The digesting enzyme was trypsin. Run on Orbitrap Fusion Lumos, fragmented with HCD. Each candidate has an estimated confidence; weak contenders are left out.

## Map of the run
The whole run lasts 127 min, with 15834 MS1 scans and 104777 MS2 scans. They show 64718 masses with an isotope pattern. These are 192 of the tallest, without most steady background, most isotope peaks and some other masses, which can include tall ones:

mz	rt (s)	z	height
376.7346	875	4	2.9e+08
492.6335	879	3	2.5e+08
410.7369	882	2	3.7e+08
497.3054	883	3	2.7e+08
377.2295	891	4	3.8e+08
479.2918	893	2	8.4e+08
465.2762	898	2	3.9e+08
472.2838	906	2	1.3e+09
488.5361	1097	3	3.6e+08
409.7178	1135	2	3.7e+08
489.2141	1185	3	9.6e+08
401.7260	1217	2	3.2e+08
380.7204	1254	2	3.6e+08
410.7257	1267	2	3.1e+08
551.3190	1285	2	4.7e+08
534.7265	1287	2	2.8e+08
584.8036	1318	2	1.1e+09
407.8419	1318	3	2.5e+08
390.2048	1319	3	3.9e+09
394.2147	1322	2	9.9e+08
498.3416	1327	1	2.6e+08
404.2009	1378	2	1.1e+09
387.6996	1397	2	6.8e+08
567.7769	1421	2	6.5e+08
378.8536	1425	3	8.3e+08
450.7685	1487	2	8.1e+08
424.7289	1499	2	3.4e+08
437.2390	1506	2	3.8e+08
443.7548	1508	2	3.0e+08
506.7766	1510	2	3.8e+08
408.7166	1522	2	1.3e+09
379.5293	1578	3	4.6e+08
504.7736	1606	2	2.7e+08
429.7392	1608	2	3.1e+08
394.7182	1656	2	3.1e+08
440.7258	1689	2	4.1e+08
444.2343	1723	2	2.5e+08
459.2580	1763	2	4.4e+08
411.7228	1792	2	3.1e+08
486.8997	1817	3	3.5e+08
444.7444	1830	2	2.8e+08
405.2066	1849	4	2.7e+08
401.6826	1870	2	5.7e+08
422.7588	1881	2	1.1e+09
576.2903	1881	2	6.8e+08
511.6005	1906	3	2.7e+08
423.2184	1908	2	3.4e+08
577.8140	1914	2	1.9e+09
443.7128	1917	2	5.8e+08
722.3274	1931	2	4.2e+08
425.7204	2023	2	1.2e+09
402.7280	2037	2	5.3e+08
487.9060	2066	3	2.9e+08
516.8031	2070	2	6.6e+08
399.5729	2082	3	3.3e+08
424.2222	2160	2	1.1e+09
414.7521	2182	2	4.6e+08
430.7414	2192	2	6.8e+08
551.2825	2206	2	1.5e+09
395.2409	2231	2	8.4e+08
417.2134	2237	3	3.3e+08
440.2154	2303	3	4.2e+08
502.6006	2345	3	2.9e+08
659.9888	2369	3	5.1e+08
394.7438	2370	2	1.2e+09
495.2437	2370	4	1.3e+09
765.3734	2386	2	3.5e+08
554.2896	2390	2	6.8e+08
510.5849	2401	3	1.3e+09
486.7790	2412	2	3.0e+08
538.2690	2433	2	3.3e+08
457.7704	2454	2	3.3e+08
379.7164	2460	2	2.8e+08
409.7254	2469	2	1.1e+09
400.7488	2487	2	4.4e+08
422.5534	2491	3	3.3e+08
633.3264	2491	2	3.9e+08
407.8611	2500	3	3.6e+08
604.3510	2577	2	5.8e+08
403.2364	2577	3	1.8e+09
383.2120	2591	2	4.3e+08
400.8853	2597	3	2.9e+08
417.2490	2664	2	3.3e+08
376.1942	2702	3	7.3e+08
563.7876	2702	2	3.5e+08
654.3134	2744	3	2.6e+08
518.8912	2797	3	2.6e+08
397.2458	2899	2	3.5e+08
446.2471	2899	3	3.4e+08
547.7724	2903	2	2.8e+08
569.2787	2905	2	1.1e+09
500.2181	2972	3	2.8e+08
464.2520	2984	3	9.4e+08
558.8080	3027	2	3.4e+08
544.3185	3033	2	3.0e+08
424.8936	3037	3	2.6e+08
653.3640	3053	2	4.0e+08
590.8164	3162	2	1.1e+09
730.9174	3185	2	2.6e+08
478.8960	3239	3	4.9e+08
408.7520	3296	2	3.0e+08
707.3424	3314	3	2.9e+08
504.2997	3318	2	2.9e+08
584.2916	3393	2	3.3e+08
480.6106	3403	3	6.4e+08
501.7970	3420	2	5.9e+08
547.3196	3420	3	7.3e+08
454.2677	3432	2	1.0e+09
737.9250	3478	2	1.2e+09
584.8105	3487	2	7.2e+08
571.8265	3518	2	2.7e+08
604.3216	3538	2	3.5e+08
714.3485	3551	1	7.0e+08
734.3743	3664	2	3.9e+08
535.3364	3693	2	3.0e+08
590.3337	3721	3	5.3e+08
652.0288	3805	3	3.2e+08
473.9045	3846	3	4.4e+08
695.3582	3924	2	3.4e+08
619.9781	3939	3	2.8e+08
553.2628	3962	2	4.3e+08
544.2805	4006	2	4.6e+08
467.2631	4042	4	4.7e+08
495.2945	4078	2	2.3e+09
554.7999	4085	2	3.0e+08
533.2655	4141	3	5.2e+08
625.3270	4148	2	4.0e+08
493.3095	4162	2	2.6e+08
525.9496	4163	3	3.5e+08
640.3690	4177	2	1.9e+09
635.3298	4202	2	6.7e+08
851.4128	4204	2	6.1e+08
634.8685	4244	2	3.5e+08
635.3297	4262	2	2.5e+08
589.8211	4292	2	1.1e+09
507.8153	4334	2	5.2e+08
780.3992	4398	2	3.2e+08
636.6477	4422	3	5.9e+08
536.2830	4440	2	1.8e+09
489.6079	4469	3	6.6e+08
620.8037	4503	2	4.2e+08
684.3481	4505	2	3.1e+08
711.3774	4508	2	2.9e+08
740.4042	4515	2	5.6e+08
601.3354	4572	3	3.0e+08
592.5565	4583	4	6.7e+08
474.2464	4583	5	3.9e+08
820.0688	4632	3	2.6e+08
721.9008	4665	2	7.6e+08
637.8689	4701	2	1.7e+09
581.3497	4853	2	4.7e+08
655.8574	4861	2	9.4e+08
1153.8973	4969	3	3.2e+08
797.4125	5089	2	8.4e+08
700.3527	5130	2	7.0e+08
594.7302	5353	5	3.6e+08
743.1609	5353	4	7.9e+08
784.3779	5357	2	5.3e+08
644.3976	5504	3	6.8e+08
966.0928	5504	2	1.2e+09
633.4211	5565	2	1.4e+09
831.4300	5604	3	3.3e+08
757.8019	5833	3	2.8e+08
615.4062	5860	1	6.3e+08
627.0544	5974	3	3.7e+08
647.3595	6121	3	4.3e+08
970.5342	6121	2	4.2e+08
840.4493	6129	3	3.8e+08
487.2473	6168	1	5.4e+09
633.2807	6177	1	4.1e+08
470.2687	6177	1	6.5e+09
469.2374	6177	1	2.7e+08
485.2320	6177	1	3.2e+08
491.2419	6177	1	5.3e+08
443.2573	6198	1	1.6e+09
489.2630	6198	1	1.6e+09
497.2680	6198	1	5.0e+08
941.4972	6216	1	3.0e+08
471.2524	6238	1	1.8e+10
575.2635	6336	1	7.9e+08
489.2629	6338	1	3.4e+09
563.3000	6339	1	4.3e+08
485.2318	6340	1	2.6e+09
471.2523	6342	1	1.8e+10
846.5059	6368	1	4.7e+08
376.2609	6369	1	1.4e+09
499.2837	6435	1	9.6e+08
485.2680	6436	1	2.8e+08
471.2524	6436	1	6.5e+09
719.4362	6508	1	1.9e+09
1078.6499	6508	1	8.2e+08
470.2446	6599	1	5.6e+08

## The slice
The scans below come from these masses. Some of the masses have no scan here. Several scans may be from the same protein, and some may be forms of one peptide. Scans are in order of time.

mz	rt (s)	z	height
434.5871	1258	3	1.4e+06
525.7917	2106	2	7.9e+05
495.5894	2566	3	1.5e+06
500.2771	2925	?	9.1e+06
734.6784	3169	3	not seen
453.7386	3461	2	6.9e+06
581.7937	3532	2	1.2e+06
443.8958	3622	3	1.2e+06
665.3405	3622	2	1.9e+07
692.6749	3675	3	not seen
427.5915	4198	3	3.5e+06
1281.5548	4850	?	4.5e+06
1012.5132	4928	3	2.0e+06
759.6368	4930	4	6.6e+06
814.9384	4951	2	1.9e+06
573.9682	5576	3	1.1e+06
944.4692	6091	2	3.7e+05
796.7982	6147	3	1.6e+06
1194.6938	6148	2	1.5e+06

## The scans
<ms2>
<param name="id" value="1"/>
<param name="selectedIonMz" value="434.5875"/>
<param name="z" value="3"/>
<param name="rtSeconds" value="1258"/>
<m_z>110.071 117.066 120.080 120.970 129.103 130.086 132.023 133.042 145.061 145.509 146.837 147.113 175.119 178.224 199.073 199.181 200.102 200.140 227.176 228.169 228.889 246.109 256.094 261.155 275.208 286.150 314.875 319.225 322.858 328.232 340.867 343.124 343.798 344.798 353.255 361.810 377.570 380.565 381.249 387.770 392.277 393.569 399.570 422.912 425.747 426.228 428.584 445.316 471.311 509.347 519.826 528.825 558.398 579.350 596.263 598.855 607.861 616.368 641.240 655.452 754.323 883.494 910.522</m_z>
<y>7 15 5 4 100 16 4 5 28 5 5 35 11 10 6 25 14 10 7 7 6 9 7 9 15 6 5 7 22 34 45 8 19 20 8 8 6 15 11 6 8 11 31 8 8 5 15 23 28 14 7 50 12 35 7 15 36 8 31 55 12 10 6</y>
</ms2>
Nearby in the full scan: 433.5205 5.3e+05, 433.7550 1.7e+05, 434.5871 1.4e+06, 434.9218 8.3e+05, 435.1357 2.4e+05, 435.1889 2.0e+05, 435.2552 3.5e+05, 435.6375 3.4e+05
Putative peptide: SGTDSAKPLAVKK
Estimated confidence: confident
Peak assignments:
| m/z | ion |
|---|---|
| 129.103 | y1-H2O+ |
| 655.452 | y6+ |
| 528.825 | y10++ |
| 607.861 | y12++ |
| 579.350 | y11++ |
| 147.113 | y1+ |
| 328.232 | y6++ |
| 145.061 | b2+ |
| 471.311 | y9++ |
| 445.316 | y4+ |
| 130.086 | y1-NH3+ |
| 275.208 | y2+ |
| 428.584 | precursor-H2O+++ |
| 117.066 | a2+ |
| 598.855 | y12-H2O++ |
| 509.347 | int. PLAVK |
| 558.398 | y5+ |
| 381.249 | int. PLAV |
| 200.140 | int. AK |
| 246.109 | b3+ |
| 343.124 | b4-H2O+ |
| 392.277 | y7++ |
| 228.169 | int. VK |

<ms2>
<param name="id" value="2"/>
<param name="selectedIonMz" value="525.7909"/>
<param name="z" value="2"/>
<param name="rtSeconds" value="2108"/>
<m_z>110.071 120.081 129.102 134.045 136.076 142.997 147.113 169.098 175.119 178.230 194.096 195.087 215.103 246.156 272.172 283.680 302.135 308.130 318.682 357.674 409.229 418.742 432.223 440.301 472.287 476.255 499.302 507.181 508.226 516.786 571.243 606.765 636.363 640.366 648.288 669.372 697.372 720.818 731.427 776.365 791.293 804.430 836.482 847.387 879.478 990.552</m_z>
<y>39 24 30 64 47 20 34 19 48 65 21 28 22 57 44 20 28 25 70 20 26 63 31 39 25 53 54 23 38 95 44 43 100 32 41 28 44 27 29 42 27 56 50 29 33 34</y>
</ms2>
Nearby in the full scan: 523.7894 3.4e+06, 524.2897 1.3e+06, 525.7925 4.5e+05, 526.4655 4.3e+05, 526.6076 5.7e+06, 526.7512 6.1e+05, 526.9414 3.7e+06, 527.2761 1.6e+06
Putative peptide: VDSIHNLPR
Estimated confidence: confident
Peak assignments:
| m/z | ion |
|---|---|
| 636.363 | y5+ |
| 516.786 | precursor-H2O++ |
| 318.682 | y5++ |
| 418.742 | y7++ |
| 499.302 | y4+ |
| 476.255 | y8++ |
| 836.482 | y7+ |
| 175.119 | y1+ |
| 272.172 | y2+ |
| 110.071 | Imm-H |
| 302.135 | b3+ |
| 215.103 | b2+ |

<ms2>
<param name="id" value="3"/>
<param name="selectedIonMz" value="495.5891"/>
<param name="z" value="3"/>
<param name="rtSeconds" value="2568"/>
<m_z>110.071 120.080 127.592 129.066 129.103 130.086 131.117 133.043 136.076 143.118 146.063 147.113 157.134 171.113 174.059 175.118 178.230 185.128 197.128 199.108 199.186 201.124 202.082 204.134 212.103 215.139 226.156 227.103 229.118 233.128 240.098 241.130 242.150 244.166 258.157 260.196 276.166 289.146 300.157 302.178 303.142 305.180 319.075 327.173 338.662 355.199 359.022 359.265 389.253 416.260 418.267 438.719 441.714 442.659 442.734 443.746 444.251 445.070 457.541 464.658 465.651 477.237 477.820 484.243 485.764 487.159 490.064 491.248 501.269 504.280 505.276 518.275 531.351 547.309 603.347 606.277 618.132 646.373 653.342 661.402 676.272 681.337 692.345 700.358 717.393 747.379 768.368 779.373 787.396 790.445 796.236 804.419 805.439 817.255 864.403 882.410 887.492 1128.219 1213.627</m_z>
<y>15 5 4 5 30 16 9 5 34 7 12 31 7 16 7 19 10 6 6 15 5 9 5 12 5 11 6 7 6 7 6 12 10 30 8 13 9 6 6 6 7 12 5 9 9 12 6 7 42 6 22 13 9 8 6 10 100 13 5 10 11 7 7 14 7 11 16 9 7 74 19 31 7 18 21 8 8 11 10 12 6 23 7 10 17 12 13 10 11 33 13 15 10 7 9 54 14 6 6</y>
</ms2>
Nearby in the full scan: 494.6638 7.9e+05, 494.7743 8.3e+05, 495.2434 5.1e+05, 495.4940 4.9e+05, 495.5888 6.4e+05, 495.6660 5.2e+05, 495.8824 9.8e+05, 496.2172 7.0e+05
Putative peptide: TRPYYSNVDITR
Estimated confidence: confident
Peak assignments:
| m/z | ion |
|---|---|
| 504.280 | y4+ |
| 882.410 | b7+ |
| 389.253 | y3+ |
| 136.076 | Imm-Y |
| 518.275 | b4+ |
| 681.337 | b5+ |
| 603.347 | y5+ |
| 175.118 | y1+ |
| 717.393 | y6+ |
| 804.419 | y7+ |
| 484.243 | y8++ |
| 768.368 | b6+ |
| 241.130 | b2-NH3+ |
| 787.396 | y7-NH3+ |
| 653.342 | a5+ |
| 700.358 | y6-NH3+ |
| 276.166 | y2+ |
| 491.248 | b8++ |
| 441.714 | b7++ |
| 864.403 | b7-H2O+ |
| 258.157 | b2+ |
| 692.345 | y11++ |
| 302.178 | y5++ |

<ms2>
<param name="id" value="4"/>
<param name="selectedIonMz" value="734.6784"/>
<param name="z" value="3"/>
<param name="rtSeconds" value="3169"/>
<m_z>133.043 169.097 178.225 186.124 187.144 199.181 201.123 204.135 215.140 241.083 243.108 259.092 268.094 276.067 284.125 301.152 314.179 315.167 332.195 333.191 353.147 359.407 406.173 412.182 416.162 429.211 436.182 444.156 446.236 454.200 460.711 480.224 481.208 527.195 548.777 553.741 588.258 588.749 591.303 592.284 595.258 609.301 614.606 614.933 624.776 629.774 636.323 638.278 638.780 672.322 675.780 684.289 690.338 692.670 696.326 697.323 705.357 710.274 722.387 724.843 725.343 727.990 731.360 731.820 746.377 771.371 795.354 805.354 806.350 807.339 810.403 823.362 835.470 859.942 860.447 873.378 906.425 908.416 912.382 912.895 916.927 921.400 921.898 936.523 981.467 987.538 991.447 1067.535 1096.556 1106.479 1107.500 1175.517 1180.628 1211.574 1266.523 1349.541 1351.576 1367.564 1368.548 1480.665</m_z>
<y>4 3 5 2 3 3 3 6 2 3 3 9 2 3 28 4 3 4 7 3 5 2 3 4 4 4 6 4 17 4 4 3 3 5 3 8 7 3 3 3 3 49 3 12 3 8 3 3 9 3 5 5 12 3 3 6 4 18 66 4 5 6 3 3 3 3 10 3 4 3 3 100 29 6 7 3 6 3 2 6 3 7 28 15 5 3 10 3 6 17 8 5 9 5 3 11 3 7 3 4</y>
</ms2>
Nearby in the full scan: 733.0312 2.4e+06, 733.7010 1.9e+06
Putative peptide: NVEHDDIPADC(cam)TIIYNQGK
Estimated confidence: confident
Peak assignments:
| m/z | ion |
|---|---|
| 823.362 | b7+ |
| 722.387 | y6+ |
| 609.301 | y5+ |
| 835.470 | y7+ |
| 284.125 | int. PAD |
| 710.274 | b6+ |
| 446.236 | y4+ |
| 1106.479 | b10+ |
| 936.523 | y8+ |
| 690.338 | y12++ |
| 1349.541 | b12-H2O+ |
| 991.447 | b9+ |
| 553.741 | b10++ |
| 332.195 | y3+ |
| 1367.564 | b12+ |
| 1096.556 | y9+ |
| 204.135 | y2+ |
| 684.289 | b12++ |
| 1211.574 | y10+ |
| 675.780 | b12-NH3++ |
| 1480.665 | b13+ |
| 315.167 | a3+ |
| 133.043 | Imm-C(cam) |
| 429.211 | y4-NH3+ |
| 705.357 | y6-NH3+ |
| 460.711 | b8++ |
| 412.182 | b7++ |
| 444.156 | int. PADC(cam) |
| 276.067 | int. DC(cam) |
| 595.258 | b5+ |
| 1266.523 | b11+ |
| 731.820 | b13-H2O++ |
| 169.097 | int. PA |
| 805.354 | b7-H2O+ |
| 187.144 | int. TI-CO |
| 480.224 | b4+ |
| 243.108 | int. NQ |
| 592.284 | y5-NH3+ |
| 406.173 | int. YNQ |
| 481.208 | int. VEHD |
| 548.777 | y9++ |
| 186.124 | a2+ |
| 215.140 | int. TI |

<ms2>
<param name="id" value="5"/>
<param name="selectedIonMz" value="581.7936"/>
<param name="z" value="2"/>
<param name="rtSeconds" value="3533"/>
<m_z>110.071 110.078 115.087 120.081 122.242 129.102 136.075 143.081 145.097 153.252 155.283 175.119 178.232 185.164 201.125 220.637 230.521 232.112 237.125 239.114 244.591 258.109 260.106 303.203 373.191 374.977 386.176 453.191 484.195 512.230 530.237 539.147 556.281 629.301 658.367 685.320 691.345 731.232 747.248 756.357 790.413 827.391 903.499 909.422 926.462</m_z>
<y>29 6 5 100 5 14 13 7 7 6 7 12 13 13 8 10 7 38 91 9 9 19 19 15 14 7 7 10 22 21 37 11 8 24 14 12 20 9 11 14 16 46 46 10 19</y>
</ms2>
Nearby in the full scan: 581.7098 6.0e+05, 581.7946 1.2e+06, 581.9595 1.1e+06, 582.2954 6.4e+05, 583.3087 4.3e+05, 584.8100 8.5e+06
Putative peptide: AADIEQQAVFA
Estimated confidence: confident
Peak assignments:
| m/z | ion |
|---|---|
| 120.081 | Imm-F |
| 237.125 | y2+ |
| 827.391 | b8+ |
| 926.462 | b9+ |
| 258.109 | b3+ |
| 756.357 | b7+ |
| 909.422 | b9-NH3+ |
| 143.081 | b2+ |
| 115.087 | a2+ |

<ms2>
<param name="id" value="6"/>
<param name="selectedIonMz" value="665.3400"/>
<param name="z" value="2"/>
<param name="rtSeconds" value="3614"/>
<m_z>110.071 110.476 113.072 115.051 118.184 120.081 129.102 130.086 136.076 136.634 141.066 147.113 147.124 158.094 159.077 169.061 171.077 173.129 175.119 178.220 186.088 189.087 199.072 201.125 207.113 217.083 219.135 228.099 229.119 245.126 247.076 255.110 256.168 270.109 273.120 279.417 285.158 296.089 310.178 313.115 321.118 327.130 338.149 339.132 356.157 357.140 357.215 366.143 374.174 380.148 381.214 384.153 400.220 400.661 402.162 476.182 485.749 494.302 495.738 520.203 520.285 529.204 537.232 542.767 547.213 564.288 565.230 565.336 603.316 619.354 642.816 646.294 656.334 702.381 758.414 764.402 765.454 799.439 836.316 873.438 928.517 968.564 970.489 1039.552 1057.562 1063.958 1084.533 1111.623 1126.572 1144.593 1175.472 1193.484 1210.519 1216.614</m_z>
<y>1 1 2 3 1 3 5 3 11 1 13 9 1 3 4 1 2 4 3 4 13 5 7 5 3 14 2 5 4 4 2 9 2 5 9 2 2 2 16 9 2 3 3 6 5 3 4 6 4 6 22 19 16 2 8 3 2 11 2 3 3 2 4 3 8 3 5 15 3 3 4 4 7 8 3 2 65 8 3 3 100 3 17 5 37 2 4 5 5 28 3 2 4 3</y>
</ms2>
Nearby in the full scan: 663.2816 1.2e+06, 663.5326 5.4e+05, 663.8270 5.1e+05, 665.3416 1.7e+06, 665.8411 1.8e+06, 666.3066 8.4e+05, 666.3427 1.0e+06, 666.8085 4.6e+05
Putative peptide: GGASEYVTALAYK
Estimated confidence: confident
Peak assignments:
| m/z | ion |
|---|---|
| 928.517 | y8+ |
| 765.454 | y7+ |
| 1057.562 | y9+ |
| 1144.593 | y10+ |
| 381.214 | y3+ |
| 384.153 | b5-H2O+ |
| 310.178 | y2+ |
| 565.336 | y5+ |
| 217.083 | int. SE |
| 141.066 | int. AS-H2O |
| 186.088 | b3+ |
| 136.076 | Imm-Y |
| 494.302 | y4+ |
| 273.120 | b4+ |
| 147.113 | y1+ |
| 255.110 | b4-H2O+ |
| 402.162 | b5+ |
| 547.213 | b6-H2O+ |
| 656.334 | precursor-H2O++ |
| 199.072 | int. SE-H2O |
| 380.148 | int. SEY |
| 129.102 | y1-H2O+ |
| 1039.552 | y9-H2O+ |
| 201.125 | int. VT |
| 1126.572 | y10-H2O+ |
| 189.087 | int. SE-CO |
| 565.230 | b6+ |
| 537.232 | a6+ |
| 245.126 | a4+ |
| 357.215 | int. TALA |
| 159.077 | int. AS |
| 173.129 | int. VT-CO |
| 564.288 | y10-NH3++ |
| 115.051 | b2+ |
| 130.086 | y1-NH3+ |
| 158.094 | a3+ |
| 256.168 | int. ALA |
Probably co-isolated: MDNPDTFYSLK (2+, m/z 665.81): b2+ 247.076, y6+ 758.414, y7+ 873.438, y8+ 970.489, y9+ 1084.533

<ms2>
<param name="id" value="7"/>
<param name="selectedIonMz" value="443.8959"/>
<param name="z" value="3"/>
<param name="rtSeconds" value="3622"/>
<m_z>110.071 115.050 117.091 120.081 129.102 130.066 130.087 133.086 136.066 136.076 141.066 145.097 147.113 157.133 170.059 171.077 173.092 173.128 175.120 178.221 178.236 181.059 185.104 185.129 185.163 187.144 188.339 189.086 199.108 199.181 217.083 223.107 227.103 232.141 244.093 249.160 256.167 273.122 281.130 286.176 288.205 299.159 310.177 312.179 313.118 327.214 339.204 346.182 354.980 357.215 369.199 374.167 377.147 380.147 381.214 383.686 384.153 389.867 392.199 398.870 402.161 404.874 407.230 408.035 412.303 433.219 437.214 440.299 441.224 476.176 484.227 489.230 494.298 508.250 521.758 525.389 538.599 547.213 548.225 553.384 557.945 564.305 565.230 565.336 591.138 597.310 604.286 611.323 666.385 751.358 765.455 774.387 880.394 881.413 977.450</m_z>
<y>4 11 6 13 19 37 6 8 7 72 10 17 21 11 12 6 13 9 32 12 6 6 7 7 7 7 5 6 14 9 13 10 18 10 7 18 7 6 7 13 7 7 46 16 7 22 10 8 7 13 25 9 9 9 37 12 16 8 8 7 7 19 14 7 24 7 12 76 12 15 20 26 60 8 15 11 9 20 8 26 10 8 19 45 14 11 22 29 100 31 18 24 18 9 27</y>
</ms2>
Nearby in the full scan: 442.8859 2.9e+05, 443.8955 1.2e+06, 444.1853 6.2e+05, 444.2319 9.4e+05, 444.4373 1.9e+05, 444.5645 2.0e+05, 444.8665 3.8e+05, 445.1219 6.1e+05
The same neutral mass as scan 6, at another charge and at about the same time. Shared peaks include that scan's b5+, b6+, y1+, y2+, y3+, y4+, y5+ and y7+.
Putative peptide: GGASEYVTALAYK
Estimated confidence: confident
Peak assignments:
| m/z | ion |
|---|---|
| 666.385 | y6+ |
| 136.076 | Imm-Y |
| 494.298 | y4+ |
| 310.177 | y2+ |
| 565.336 | y5+ |
| 381.214 | y3+ |
| 147.113 | y1+ |
| 547.213 | b6-H2O+ |
| 129.102 | y1-H2O+ |
| 565.230 | b6+ |
| 765.455 | y7+ |
| 384.153 | b5-H2O+ |
| 286.176 | int. TAL |
| 357.215 | int. TALA |
| 115.050 | b2+ |
| 374.167 | a5+ |
| 380.147 | int. SEY |
| 256.167 | int. ALA |
| 402.161 | b5+ |
| 130.087 | y1-NH3+ |
| 273.122 | b4+ |
Probably co-isolated: RVALLQDPEFYEHR (4+, m/z 443.98): y1+ 175.120, y2+ 312.179, b3+ 327.214, b4+ 440.299, y3+ 441.224, b5+ 553.384, y4+ 604.286, y5+ 751.358, y6+ 880.394, y7+ 977.450

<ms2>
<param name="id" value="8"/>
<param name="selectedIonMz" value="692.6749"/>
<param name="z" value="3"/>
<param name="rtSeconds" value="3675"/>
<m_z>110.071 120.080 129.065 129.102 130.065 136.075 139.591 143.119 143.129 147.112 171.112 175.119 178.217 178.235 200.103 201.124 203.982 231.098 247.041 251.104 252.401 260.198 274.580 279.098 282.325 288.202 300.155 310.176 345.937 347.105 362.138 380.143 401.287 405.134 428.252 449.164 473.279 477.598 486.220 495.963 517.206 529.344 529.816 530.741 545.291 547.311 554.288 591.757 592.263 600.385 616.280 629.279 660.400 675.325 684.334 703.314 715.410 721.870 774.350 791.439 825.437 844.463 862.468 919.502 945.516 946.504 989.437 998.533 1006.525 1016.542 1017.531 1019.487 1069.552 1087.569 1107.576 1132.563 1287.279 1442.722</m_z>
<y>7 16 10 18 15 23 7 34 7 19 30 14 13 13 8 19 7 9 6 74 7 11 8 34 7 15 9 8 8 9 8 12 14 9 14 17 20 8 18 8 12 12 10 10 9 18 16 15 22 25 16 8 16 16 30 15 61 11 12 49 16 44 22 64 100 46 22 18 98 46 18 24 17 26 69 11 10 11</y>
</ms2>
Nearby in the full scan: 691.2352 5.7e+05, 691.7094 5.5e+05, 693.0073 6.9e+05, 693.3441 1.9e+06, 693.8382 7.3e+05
Putative peptide: AVEGC(cam)VSASQAATEDAQLLR
Estimated confidence: confident
Peak assignments:
| m/z | ion |
|---|---|
| 945.516 | y8+ |
| 715.410 | y6+ |
| 1016.542 | y9+ |
| 844.463 | y7+ |
| 143.119 | a2+ |
| 171.112 | b2+ |
| 1087.569 | y10+ |
| 600.385 | y5+ |
| 989.437 | b10+ |
| 998.533 | y9-H2O+ |
| 1069.552 | y10-H2O+ |
| 616.280 | b6+ |
| 288.202 | y2+ |
| 703.314 | b7+ |
| 175.119 | y1+ |
| 401.287 | y3+ |
| 774.350 | b8+ |
| 529.344 | y4+ |
| 517.206 | b5+ |
| 1442.722 | y14-H2O+ |
| 721.870 | y14-H2O++ |
| 347.105 | int. EGC(cam) |
| 300.155 | b3+ |
Probably co-isolated: DYTSGAMLTGELK (2+, m/z 693.34): y1+ 147.112, y2+ 260.198, b2+ 279.098, b3+ 380.143, y5+ 547.311, y7+ 791.439, y8+ 862.468, y10+ 1006.525, y11+ 1107.576

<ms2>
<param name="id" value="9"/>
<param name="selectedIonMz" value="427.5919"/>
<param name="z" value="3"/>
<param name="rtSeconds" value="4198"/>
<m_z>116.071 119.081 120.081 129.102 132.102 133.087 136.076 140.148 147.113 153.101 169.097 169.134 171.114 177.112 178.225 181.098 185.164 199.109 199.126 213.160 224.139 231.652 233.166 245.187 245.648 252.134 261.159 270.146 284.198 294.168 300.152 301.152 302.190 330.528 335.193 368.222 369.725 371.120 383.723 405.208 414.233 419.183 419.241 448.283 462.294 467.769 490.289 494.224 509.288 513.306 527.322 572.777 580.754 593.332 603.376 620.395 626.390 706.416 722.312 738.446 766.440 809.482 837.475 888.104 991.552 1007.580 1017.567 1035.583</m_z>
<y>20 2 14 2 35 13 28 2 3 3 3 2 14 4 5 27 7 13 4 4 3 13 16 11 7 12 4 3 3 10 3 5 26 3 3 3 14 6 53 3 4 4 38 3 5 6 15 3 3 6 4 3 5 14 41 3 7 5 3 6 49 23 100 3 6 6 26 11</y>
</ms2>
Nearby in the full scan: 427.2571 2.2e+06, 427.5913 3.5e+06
Putative peptide: no peptide assigned

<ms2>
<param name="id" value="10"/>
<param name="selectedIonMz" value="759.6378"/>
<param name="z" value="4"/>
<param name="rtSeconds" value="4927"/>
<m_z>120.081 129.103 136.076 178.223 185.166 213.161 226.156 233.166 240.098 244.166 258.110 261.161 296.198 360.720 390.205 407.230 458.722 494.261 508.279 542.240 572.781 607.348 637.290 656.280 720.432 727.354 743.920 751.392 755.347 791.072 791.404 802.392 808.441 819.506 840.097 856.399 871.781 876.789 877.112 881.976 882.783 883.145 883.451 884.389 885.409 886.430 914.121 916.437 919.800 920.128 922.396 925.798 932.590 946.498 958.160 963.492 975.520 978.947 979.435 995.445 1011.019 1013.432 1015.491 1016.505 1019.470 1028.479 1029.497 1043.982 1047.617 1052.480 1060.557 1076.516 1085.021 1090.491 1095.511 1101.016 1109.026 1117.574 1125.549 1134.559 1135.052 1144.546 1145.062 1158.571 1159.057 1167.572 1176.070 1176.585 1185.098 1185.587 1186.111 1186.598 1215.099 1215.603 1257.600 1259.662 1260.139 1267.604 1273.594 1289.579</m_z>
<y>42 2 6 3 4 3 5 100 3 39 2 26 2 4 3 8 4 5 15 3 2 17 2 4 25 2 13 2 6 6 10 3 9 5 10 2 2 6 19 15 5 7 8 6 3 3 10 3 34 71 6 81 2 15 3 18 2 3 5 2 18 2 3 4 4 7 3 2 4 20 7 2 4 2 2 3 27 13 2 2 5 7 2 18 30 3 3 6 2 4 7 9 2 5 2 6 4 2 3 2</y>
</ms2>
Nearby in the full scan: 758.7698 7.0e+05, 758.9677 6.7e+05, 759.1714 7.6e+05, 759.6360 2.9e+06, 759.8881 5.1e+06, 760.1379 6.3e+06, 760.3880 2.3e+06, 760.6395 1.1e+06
Putative peptide: FIEQFHNVEEFEARPDDLVIVTYPK
Estimated confidence: confident
Peak assignments:
| m/z | ion |
|---|---|
| 233.166 | a2+ |
| 925.798 | y23+++ |
| 120.081 | Imm-F |
| 244.166 | y2+ |
| 1109.026 | b18++ |
| 261.161 | b2+ |
| 720.432 | y6+ |
| 1052.480 | b17++ |
| 877.112 | b22+++ |
| 963.492 | y24+++ |
| 1011.019 | y17++ |
| 607.348 | y5+ |
| 881.976 | y15++ |
| 946.498 | y16++ |
| 508.279 | y4+ |
| 1117.574 | y19++ |
| 743.920 | y13++ |
| 791.404 | y20+++ isotope |
| 840.097 | y21+++ |
| 808.441 | y14++ |
| 407.230 | y3+ |
| 1060.557 | y18++ |
| 1186.111 | y20++ |
| 1144.546 | b9+ |
| 791.072 | y20+++ |
| 136.076 | Imm-Y |
| 226.156 | y2-H2O+ |
| 819.506 | y7+ |
| 1215.603 | b20++ isotope |
| 882.783 | y22+++ |
| 185.166 | int. LV-CO |
| 458.722 | b7++ |
| 360.720 | y6++ |
| 1047.617 | y9+ |
| 916.437 | b7+ |
| 1273.594 | b10+ |
| 240.098 | int. EQ-H2O |
| 213.161 | int. LV |
| 542.240 | int. EQFH |
| 802.392 | b6+ |
| 390.205 | b3+ |
| 258.110 | int. EQ |
| 1215.099 | b20++ |
| 129.103 | y1-H2O+ |
| 932.590 | y8+ |
| 572.781 | b9++ |

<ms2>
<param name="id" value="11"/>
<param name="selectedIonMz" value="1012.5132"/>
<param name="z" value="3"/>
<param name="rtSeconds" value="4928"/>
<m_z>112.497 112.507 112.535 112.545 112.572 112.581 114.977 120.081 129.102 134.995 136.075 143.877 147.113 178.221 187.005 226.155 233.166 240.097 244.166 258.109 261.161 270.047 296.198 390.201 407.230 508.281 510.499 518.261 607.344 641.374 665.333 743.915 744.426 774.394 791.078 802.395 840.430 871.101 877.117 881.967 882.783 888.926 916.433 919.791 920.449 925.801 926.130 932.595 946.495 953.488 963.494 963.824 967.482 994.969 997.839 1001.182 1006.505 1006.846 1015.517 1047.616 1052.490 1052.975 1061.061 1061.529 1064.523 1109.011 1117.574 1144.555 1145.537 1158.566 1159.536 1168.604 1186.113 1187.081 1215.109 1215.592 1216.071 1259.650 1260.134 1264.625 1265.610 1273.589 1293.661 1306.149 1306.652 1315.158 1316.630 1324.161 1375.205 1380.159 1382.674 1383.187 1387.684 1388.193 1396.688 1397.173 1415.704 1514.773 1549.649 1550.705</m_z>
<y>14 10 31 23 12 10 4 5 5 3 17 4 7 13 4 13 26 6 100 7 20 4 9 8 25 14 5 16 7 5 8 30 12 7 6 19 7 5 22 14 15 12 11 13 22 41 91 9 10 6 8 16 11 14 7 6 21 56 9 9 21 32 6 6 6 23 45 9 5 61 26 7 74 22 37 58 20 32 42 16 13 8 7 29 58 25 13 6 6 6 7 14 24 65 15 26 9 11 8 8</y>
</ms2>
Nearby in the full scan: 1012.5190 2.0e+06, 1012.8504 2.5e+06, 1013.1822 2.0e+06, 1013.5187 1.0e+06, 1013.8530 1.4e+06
Same neutral mass as scan 10, in a different charge state and at about the same time. The peaks in common include scan 10's y13++, y15++, y16++, y19++, y20++, y22+++, y23+++ and y24+++.
Putative peptide: FIEQFHNVEEFEARPDDLVIVTYPK
Estimated confidence: confident
Peak assignments:
| m/z | ion |
|---|---|
| 244.166 | y2+ |
| 926.130 | y23+++ isotope |
| 1186.113 | y20++ |
| 1388.193 | y23++ |
| 1158.566 | b19++ |
| 1306.652 | b22-NH3++ |
| 1006.846 | precursor-NH3+++ |
| 1117.574 | y19++ |
| 925.801 | y23+++ |
| 1215.109 | b20++ |
| 1259.650 | y21++ |
| 743.915 | y13++ |
| 1306.149 | b22-H2O++ |
| 233.166 | a2+ |
| 1315.158 | b22++ |
| 407.230 | y3+ |
| 1387.684 | b23-H2O++ |
| 1109.011 | b18++ |
| 1006.505 | precursor-H2O+++ |
| 1052.490 | b17++ |
| 261.161 | b2+ |
| 802.395 | b6+ |
| 136.075 | Imm-Y |
| 963.824 | y24+++ isotope |
| 518.261 | b4+ |
| 1264.625 | b21++ |
| 1396.688 | b23++ |
| 882.783 | y22+++ |
| 994.969 | b16++ |
| 508.281 | y4+ |
| 881.967 | y15++ |
| 226.155 | y2-H2O+ |
| 888.926 | b14++ |
| 916.433 | b7+ |
| 946.495 | y16++ |
| 1015.517 | b8+ |
| 932.595 | y8+ |
| 1144.555 | b9+ |
| 1047.616 | y9+ |
| 963.494 | y24+++ |
| 390.201 | b3+ |
| 1273.589 | b10+ |
| 665.333 | b5+ |
| 774.394 | a6+ |
| 258.109 | int. EQ |
| 607.344 | y5+ |
| 147.113 | y1+ |
| 240.097 | int. EQ-H2O |
| 120.081 | Imm-F |
| 129.102 | y1-H2O+ |

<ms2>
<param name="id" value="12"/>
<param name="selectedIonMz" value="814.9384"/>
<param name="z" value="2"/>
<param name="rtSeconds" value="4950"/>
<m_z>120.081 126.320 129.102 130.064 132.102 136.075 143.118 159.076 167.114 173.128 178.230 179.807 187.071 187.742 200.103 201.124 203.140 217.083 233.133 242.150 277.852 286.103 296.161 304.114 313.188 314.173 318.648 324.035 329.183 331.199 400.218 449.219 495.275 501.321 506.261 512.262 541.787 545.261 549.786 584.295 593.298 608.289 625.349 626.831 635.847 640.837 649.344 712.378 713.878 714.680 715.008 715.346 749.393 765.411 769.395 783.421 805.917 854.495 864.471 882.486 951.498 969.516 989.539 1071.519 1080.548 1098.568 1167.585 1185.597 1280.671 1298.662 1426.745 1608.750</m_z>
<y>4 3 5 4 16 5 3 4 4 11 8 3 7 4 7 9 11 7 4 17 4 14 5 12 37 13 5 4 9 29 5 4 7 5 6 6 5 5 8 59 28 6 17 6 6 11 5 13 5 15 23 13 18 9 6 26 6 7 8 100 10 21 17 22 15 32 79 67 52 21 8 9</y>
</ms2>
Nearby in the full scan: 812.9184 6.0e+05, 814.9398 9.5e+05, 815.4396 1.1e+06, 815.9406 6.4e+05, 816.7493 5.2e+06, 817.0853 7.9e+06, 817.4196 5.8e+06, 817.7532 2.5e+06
Putative peptide: LFNHLSAVSESIQAL
Estimated confidence: confident
Peak assignments:
| m/z | ion |
|---|---|
| 882.486 | b8+ |
| 1167.585 | b11-H2O+ |
| 1185.597 | b11+ |
| 584.295 | b11-H2O++ |
| 1280.671 | b12-H2O+ |
| 313.188 | y3-H2O+ |
| 1098.568 | b10+ |
| 331.199 | y3+ |
| 593.298 | b11++ |
| 783.421 | b7+ |
| 969.516 | b9+ |
| 1298.662 | b12+ |
| 749.393 | b14++ |
| 242.150 | int. IQ |
| 625.349 | b5+ |
| 132.102 | y1+ |
| 1080.548 | b10-H2O+ |
| 286.103 | int. SES-H2O |
| 314.173 | y3-NH3+ |
| 712.378 | b6+ |
| 304.114 | int. SES |
| 173.128 | int. LS-CO |
| 203.140 | y2+ |
| 640.837 | b12-H2O++ |
| 951.498 | b9-H2O+ |
| 329.183 | int. SIQ |
| 201.124 | int. LS |
| 765.411 | b7-H2O+ |
| 1426.745 | b13+ |
| 549.786 | b10++ |
| 864.471 | b8-H2O+ |
| 217.083 | int. SE |
| 854.495 | a8+ |
| 200.103 | int. QA |
| 805.917 | precursor-H2O++ |
| 512.262 | b4+ |
| 400.218 | int. SIQA |
| 713.878 | b13++ |
| 159.076 | int. SA |
| 120.081 | Imm-F |

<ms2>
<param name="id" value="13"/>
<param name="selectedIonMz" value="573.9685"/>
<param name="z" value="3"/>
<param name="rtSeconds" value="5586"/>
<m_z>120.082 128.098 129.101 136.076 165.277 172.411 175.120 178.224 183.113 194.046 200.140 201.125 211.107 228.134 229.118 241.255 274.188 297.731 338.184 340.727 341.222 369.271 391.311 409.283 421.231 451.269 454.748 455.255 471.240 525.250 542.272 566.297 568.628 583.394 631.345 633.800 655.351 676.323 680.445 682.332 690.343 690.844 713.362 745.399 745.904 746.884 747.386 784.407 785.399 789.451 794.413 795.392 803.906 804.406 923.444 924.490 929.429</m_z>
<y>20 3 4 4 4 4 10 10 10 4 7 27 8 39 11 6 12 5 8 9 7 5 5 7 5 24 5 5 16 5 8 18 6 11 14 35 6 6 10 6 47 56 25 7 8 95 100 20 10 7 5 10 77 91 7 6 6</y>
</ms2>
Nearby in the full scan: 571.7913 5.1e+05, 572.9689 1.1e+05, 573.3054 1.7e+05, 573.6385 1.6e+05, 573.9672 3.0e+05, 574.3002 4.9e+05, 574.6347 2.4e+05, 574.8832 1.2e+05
Putative peptide: no confident match

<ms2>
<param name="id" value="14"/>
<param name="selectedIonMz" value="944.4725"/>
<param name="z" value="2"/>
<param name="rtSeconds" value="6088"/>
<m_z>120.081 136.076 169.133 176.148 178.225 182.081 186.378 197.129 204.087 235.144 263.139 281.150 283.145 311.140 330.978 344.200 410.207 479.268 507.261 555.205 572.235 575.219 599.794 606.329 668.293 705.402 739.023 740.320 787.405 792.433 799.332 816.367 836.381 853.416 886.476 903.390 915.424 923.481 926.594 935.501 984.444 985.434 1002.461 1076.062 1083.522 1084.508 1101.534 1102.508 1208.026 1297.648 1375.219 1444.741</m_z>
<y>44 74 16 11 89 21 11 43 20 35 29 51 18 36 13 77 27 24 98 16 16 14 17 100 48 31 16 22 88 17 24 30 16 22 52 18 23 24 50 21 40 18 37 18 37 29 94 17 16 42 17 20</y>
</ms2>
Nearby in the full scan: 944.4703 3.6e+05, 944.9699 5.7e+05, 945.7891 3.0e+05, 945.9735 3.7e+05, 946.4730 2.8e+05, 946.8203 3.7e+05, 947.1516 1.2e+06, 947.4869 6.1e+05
Putative peptide: GNAEAELMSVVPVFYVY
Estimated confidence: fairly confident
Peak assignments:
| m/z | ion |
|---|---|
| 606.329 | int. PVFYV |
| 507.261 | int. PVFY |
| 1101.534 | b11+ |
| 787.405 | y6+ |
| 344.200 | int. PVF |
| 136.076 | Imm-Y |
| 886.476 | y7+ |
| 281.150 | y2+ |
| 668.293 | b7-NH3+ |
| 120.081 | Imm-F |
| 197.129 | int. VP |
| 1297.648 | b13+ |
| 984.444 | b10-H2O+ |
| 1083.522 | b11-H2O+ |
| 1002.461 | b10+ |
| 311.140 | int. FY |
| 816.367 | b8+ |
| 1084.508 | b11-NH3+ |
| 263.139 | y2-H2O+ |
| 410.207 | int. VFY |
| 799.332 | b8-NH3+ |
| 182.081 | y1+ |
| 1444.741 | b14+ |
| 283.145 | int. FY-CO |
| 985.434 | b10-NH3+ |
| 903.390 | b9+ |
| 169.133 | int. VP-CO |
| 555.205 | b6-NH3+ |
| 572.235 | b6+ |

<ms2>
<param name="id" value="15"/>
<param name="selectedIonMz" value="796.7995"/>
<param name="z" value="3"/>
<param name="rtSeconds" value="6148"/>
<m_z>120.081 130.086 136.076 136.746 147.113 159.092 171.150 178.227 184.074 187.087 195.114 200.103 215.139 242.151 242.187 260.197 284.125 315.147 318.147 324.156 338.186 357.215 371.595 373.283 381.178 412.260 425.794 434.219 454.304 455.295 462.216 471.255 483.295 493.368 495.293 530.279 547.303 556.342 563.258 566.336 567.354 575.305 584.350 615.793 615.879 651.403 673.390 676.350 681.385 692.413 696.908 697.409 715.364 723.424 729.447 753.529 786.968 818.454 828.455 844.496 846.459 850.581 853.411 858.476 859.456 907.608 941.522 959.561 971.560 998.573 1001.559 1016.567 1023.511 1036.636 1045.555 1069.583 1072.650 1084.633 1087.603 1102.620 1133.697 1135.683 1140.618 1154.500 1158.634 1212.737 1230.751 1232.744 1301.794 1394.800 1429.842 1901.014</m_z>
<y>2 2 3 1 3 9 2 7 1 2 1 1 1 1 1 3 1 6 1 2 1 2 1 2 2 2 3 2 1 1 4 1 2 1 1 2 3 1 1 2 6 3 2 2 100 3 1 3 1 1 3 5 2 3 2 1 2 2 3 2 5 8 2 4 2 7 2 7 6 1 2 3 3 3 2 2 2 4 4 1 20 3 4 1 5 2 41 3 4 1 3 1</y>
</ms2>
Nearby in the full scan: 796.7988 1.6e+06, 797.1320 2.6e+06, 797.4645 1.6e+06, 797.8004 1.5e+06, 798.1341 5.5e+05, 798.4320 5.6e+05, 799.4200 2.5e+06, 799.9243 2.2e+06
Putative peptide: GAWFLTGLLGAAPPEGPGPLLLIK
Estimated confidence: confident
Peak assignments:
| m/z | ion |
|---|---|
| 615.879 | y12++ |
| 1230.751 | y12+ |
| 1133.697 | y11+ |
| 159.092 | Imm-W |
| 850.581 | y8+ |
| 907.608 | y9+ |
| 315.147 | b3+ |
| 567.354 | y11++ |
| 1158.634 | b12+ |
| 846.459 | b8+ |
| 1140.618 | b12-H2O+ |
| 1301.794 | y13+ |
| 1087.603 | b11+ |
| 462.216 | b4+ |
| 1036.636 | y10+ |
| 425.794 | y8++ |
| 651.403 | y13++ |
| 828.455 | b8-H2O+ |
| 575.305 | b5+ |
| 147.113 | y1+ |
| 260.197 | y2+ |
| 1429.842 | y15+ |
| 547.303 | a5+ |
| 676.350 | b6+ |
| 1016.567 | b10+ |
| 1069.583 | b11-H2O+ |
| 324.156 | int. PPE |
| 941.522 | b9-H2O+ |
| 381.178 | int. PPEG |
| 130.086 | y1-NH3+ |
| 120.081 | Imm-F |
| 1212.737 | y12-H2O+ |
| 373.283 | y3+ |
| 715.364 | b7-H2O+ |
| 434.219 | a4+ |
| 753.529 | y7+ |
| 200.103 | int. GAA |
| 195.114 | int. PP |
| 284.125 | int. PEG |
| 215.139 | int. LT |
| 454.304 | y9++ |
| 242.187 | y2-H2O+ |
| 242.151 | int. LGA |

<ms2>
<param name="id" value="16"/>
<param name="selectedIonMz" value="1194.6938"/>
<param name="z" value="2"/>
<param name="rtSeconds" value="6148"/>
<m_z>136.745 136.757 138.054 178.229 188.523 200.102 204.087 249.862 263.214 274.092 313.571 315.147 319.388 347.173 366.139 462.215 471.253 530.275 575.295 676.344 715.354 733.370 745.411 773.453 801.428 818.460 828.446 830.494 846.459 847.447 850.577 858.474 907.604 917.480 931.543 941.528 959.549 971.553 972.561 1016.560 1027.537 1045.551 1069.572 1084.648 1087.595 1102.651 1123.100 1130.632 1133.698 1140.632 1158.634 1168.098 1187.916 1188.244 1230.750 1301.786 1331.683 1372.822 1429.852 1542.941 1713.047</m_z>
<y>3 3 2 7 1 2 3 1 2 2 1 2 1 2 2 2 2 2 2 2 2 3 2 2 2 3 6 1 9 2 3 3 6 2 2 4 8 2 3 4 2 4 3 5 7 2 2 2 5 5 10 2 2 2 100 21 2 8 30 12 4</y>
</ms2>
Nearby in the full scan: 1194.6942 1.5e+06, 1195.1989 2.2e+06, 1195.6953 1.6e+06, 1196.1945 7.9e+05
Same neutral mass as scan 15, at another charge and at about the same time. Recurring here: that scan's b11+, b12+, y8+, y9+, y11+, y12+, y13+ and y15+.
Putative peptide: GAWFLTGLLGAAPPEGPGPLLLIK
Estimated confidence: confident
Peak assignments:
| m/z | ion |
|---|---|
| 1230.750 | y12+ |
| 1429.852 | y15+ |
| 1301.786 | y13+ |
| 1542.941 | y16+ |
| 1158.634 | b12+ |
| 846.459 | b8+ |
| 959.549 | b9+ |
| 1372.822 | y14+ |
| 1087.595 | b11+ |
| 828.446 | b8-H2O+ |
| 907.604 | y9+ |
| 1140.632 | b12-H2O+ |
| 1133.698 | y11+ |
| 941.528 | b9-H2O+ |
| 1713.047 | y18+ |
| 1016.560 | b10+ |
| 850.577 | y8+ |
| 733.370 | b7+ |
| 818.460 | a8+ |
| 1069.572 | b11-H2O+ |
| 715.354 | b7-H2O+ |
| 315.147 | b3+ |
| 931.543 | a9+ |
| 462.215 | b4+ |
| 676.344 | b6+ |
| 200.102 | int. GAA |
| 575.295 | b5+ |

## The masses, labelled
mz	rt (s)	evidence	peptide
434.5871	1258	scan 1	SGTDSAKPLAVKK
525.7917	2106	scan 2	VDSIHNLPR
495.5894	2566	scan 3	TRPYYSNVDITR
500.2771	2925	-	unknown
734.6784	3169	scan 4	NVEHDDIPADC(cam)TIIYNQGK
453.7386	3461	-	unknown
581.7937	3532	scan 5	AADIEQQAVFA
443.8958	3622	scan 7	GGASEYVTALAYK
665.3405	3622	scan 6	GGASEYVTALAYK
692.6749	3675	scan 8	AVEGC(cam)VSASQAATEDAQLLR
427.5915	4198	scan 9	unknown
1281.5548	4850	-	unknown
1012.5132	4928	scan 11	FIEQFHNVEEFEARPDDLVIVTYPK
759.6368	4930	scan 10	FIEQFHNVEEFEARPDDLVIVTYPK
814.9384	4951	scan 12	LFNHLSAVSESIQAL
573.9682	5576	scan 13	unknown
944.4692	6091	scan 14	GNAEAELMSVVPVFYVY
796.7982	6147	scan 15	GAWFLTGLLGAAPPEGPGPLLLIK
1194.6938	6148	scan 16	GAWFLTGLLGAAPPEGPGPLLLIK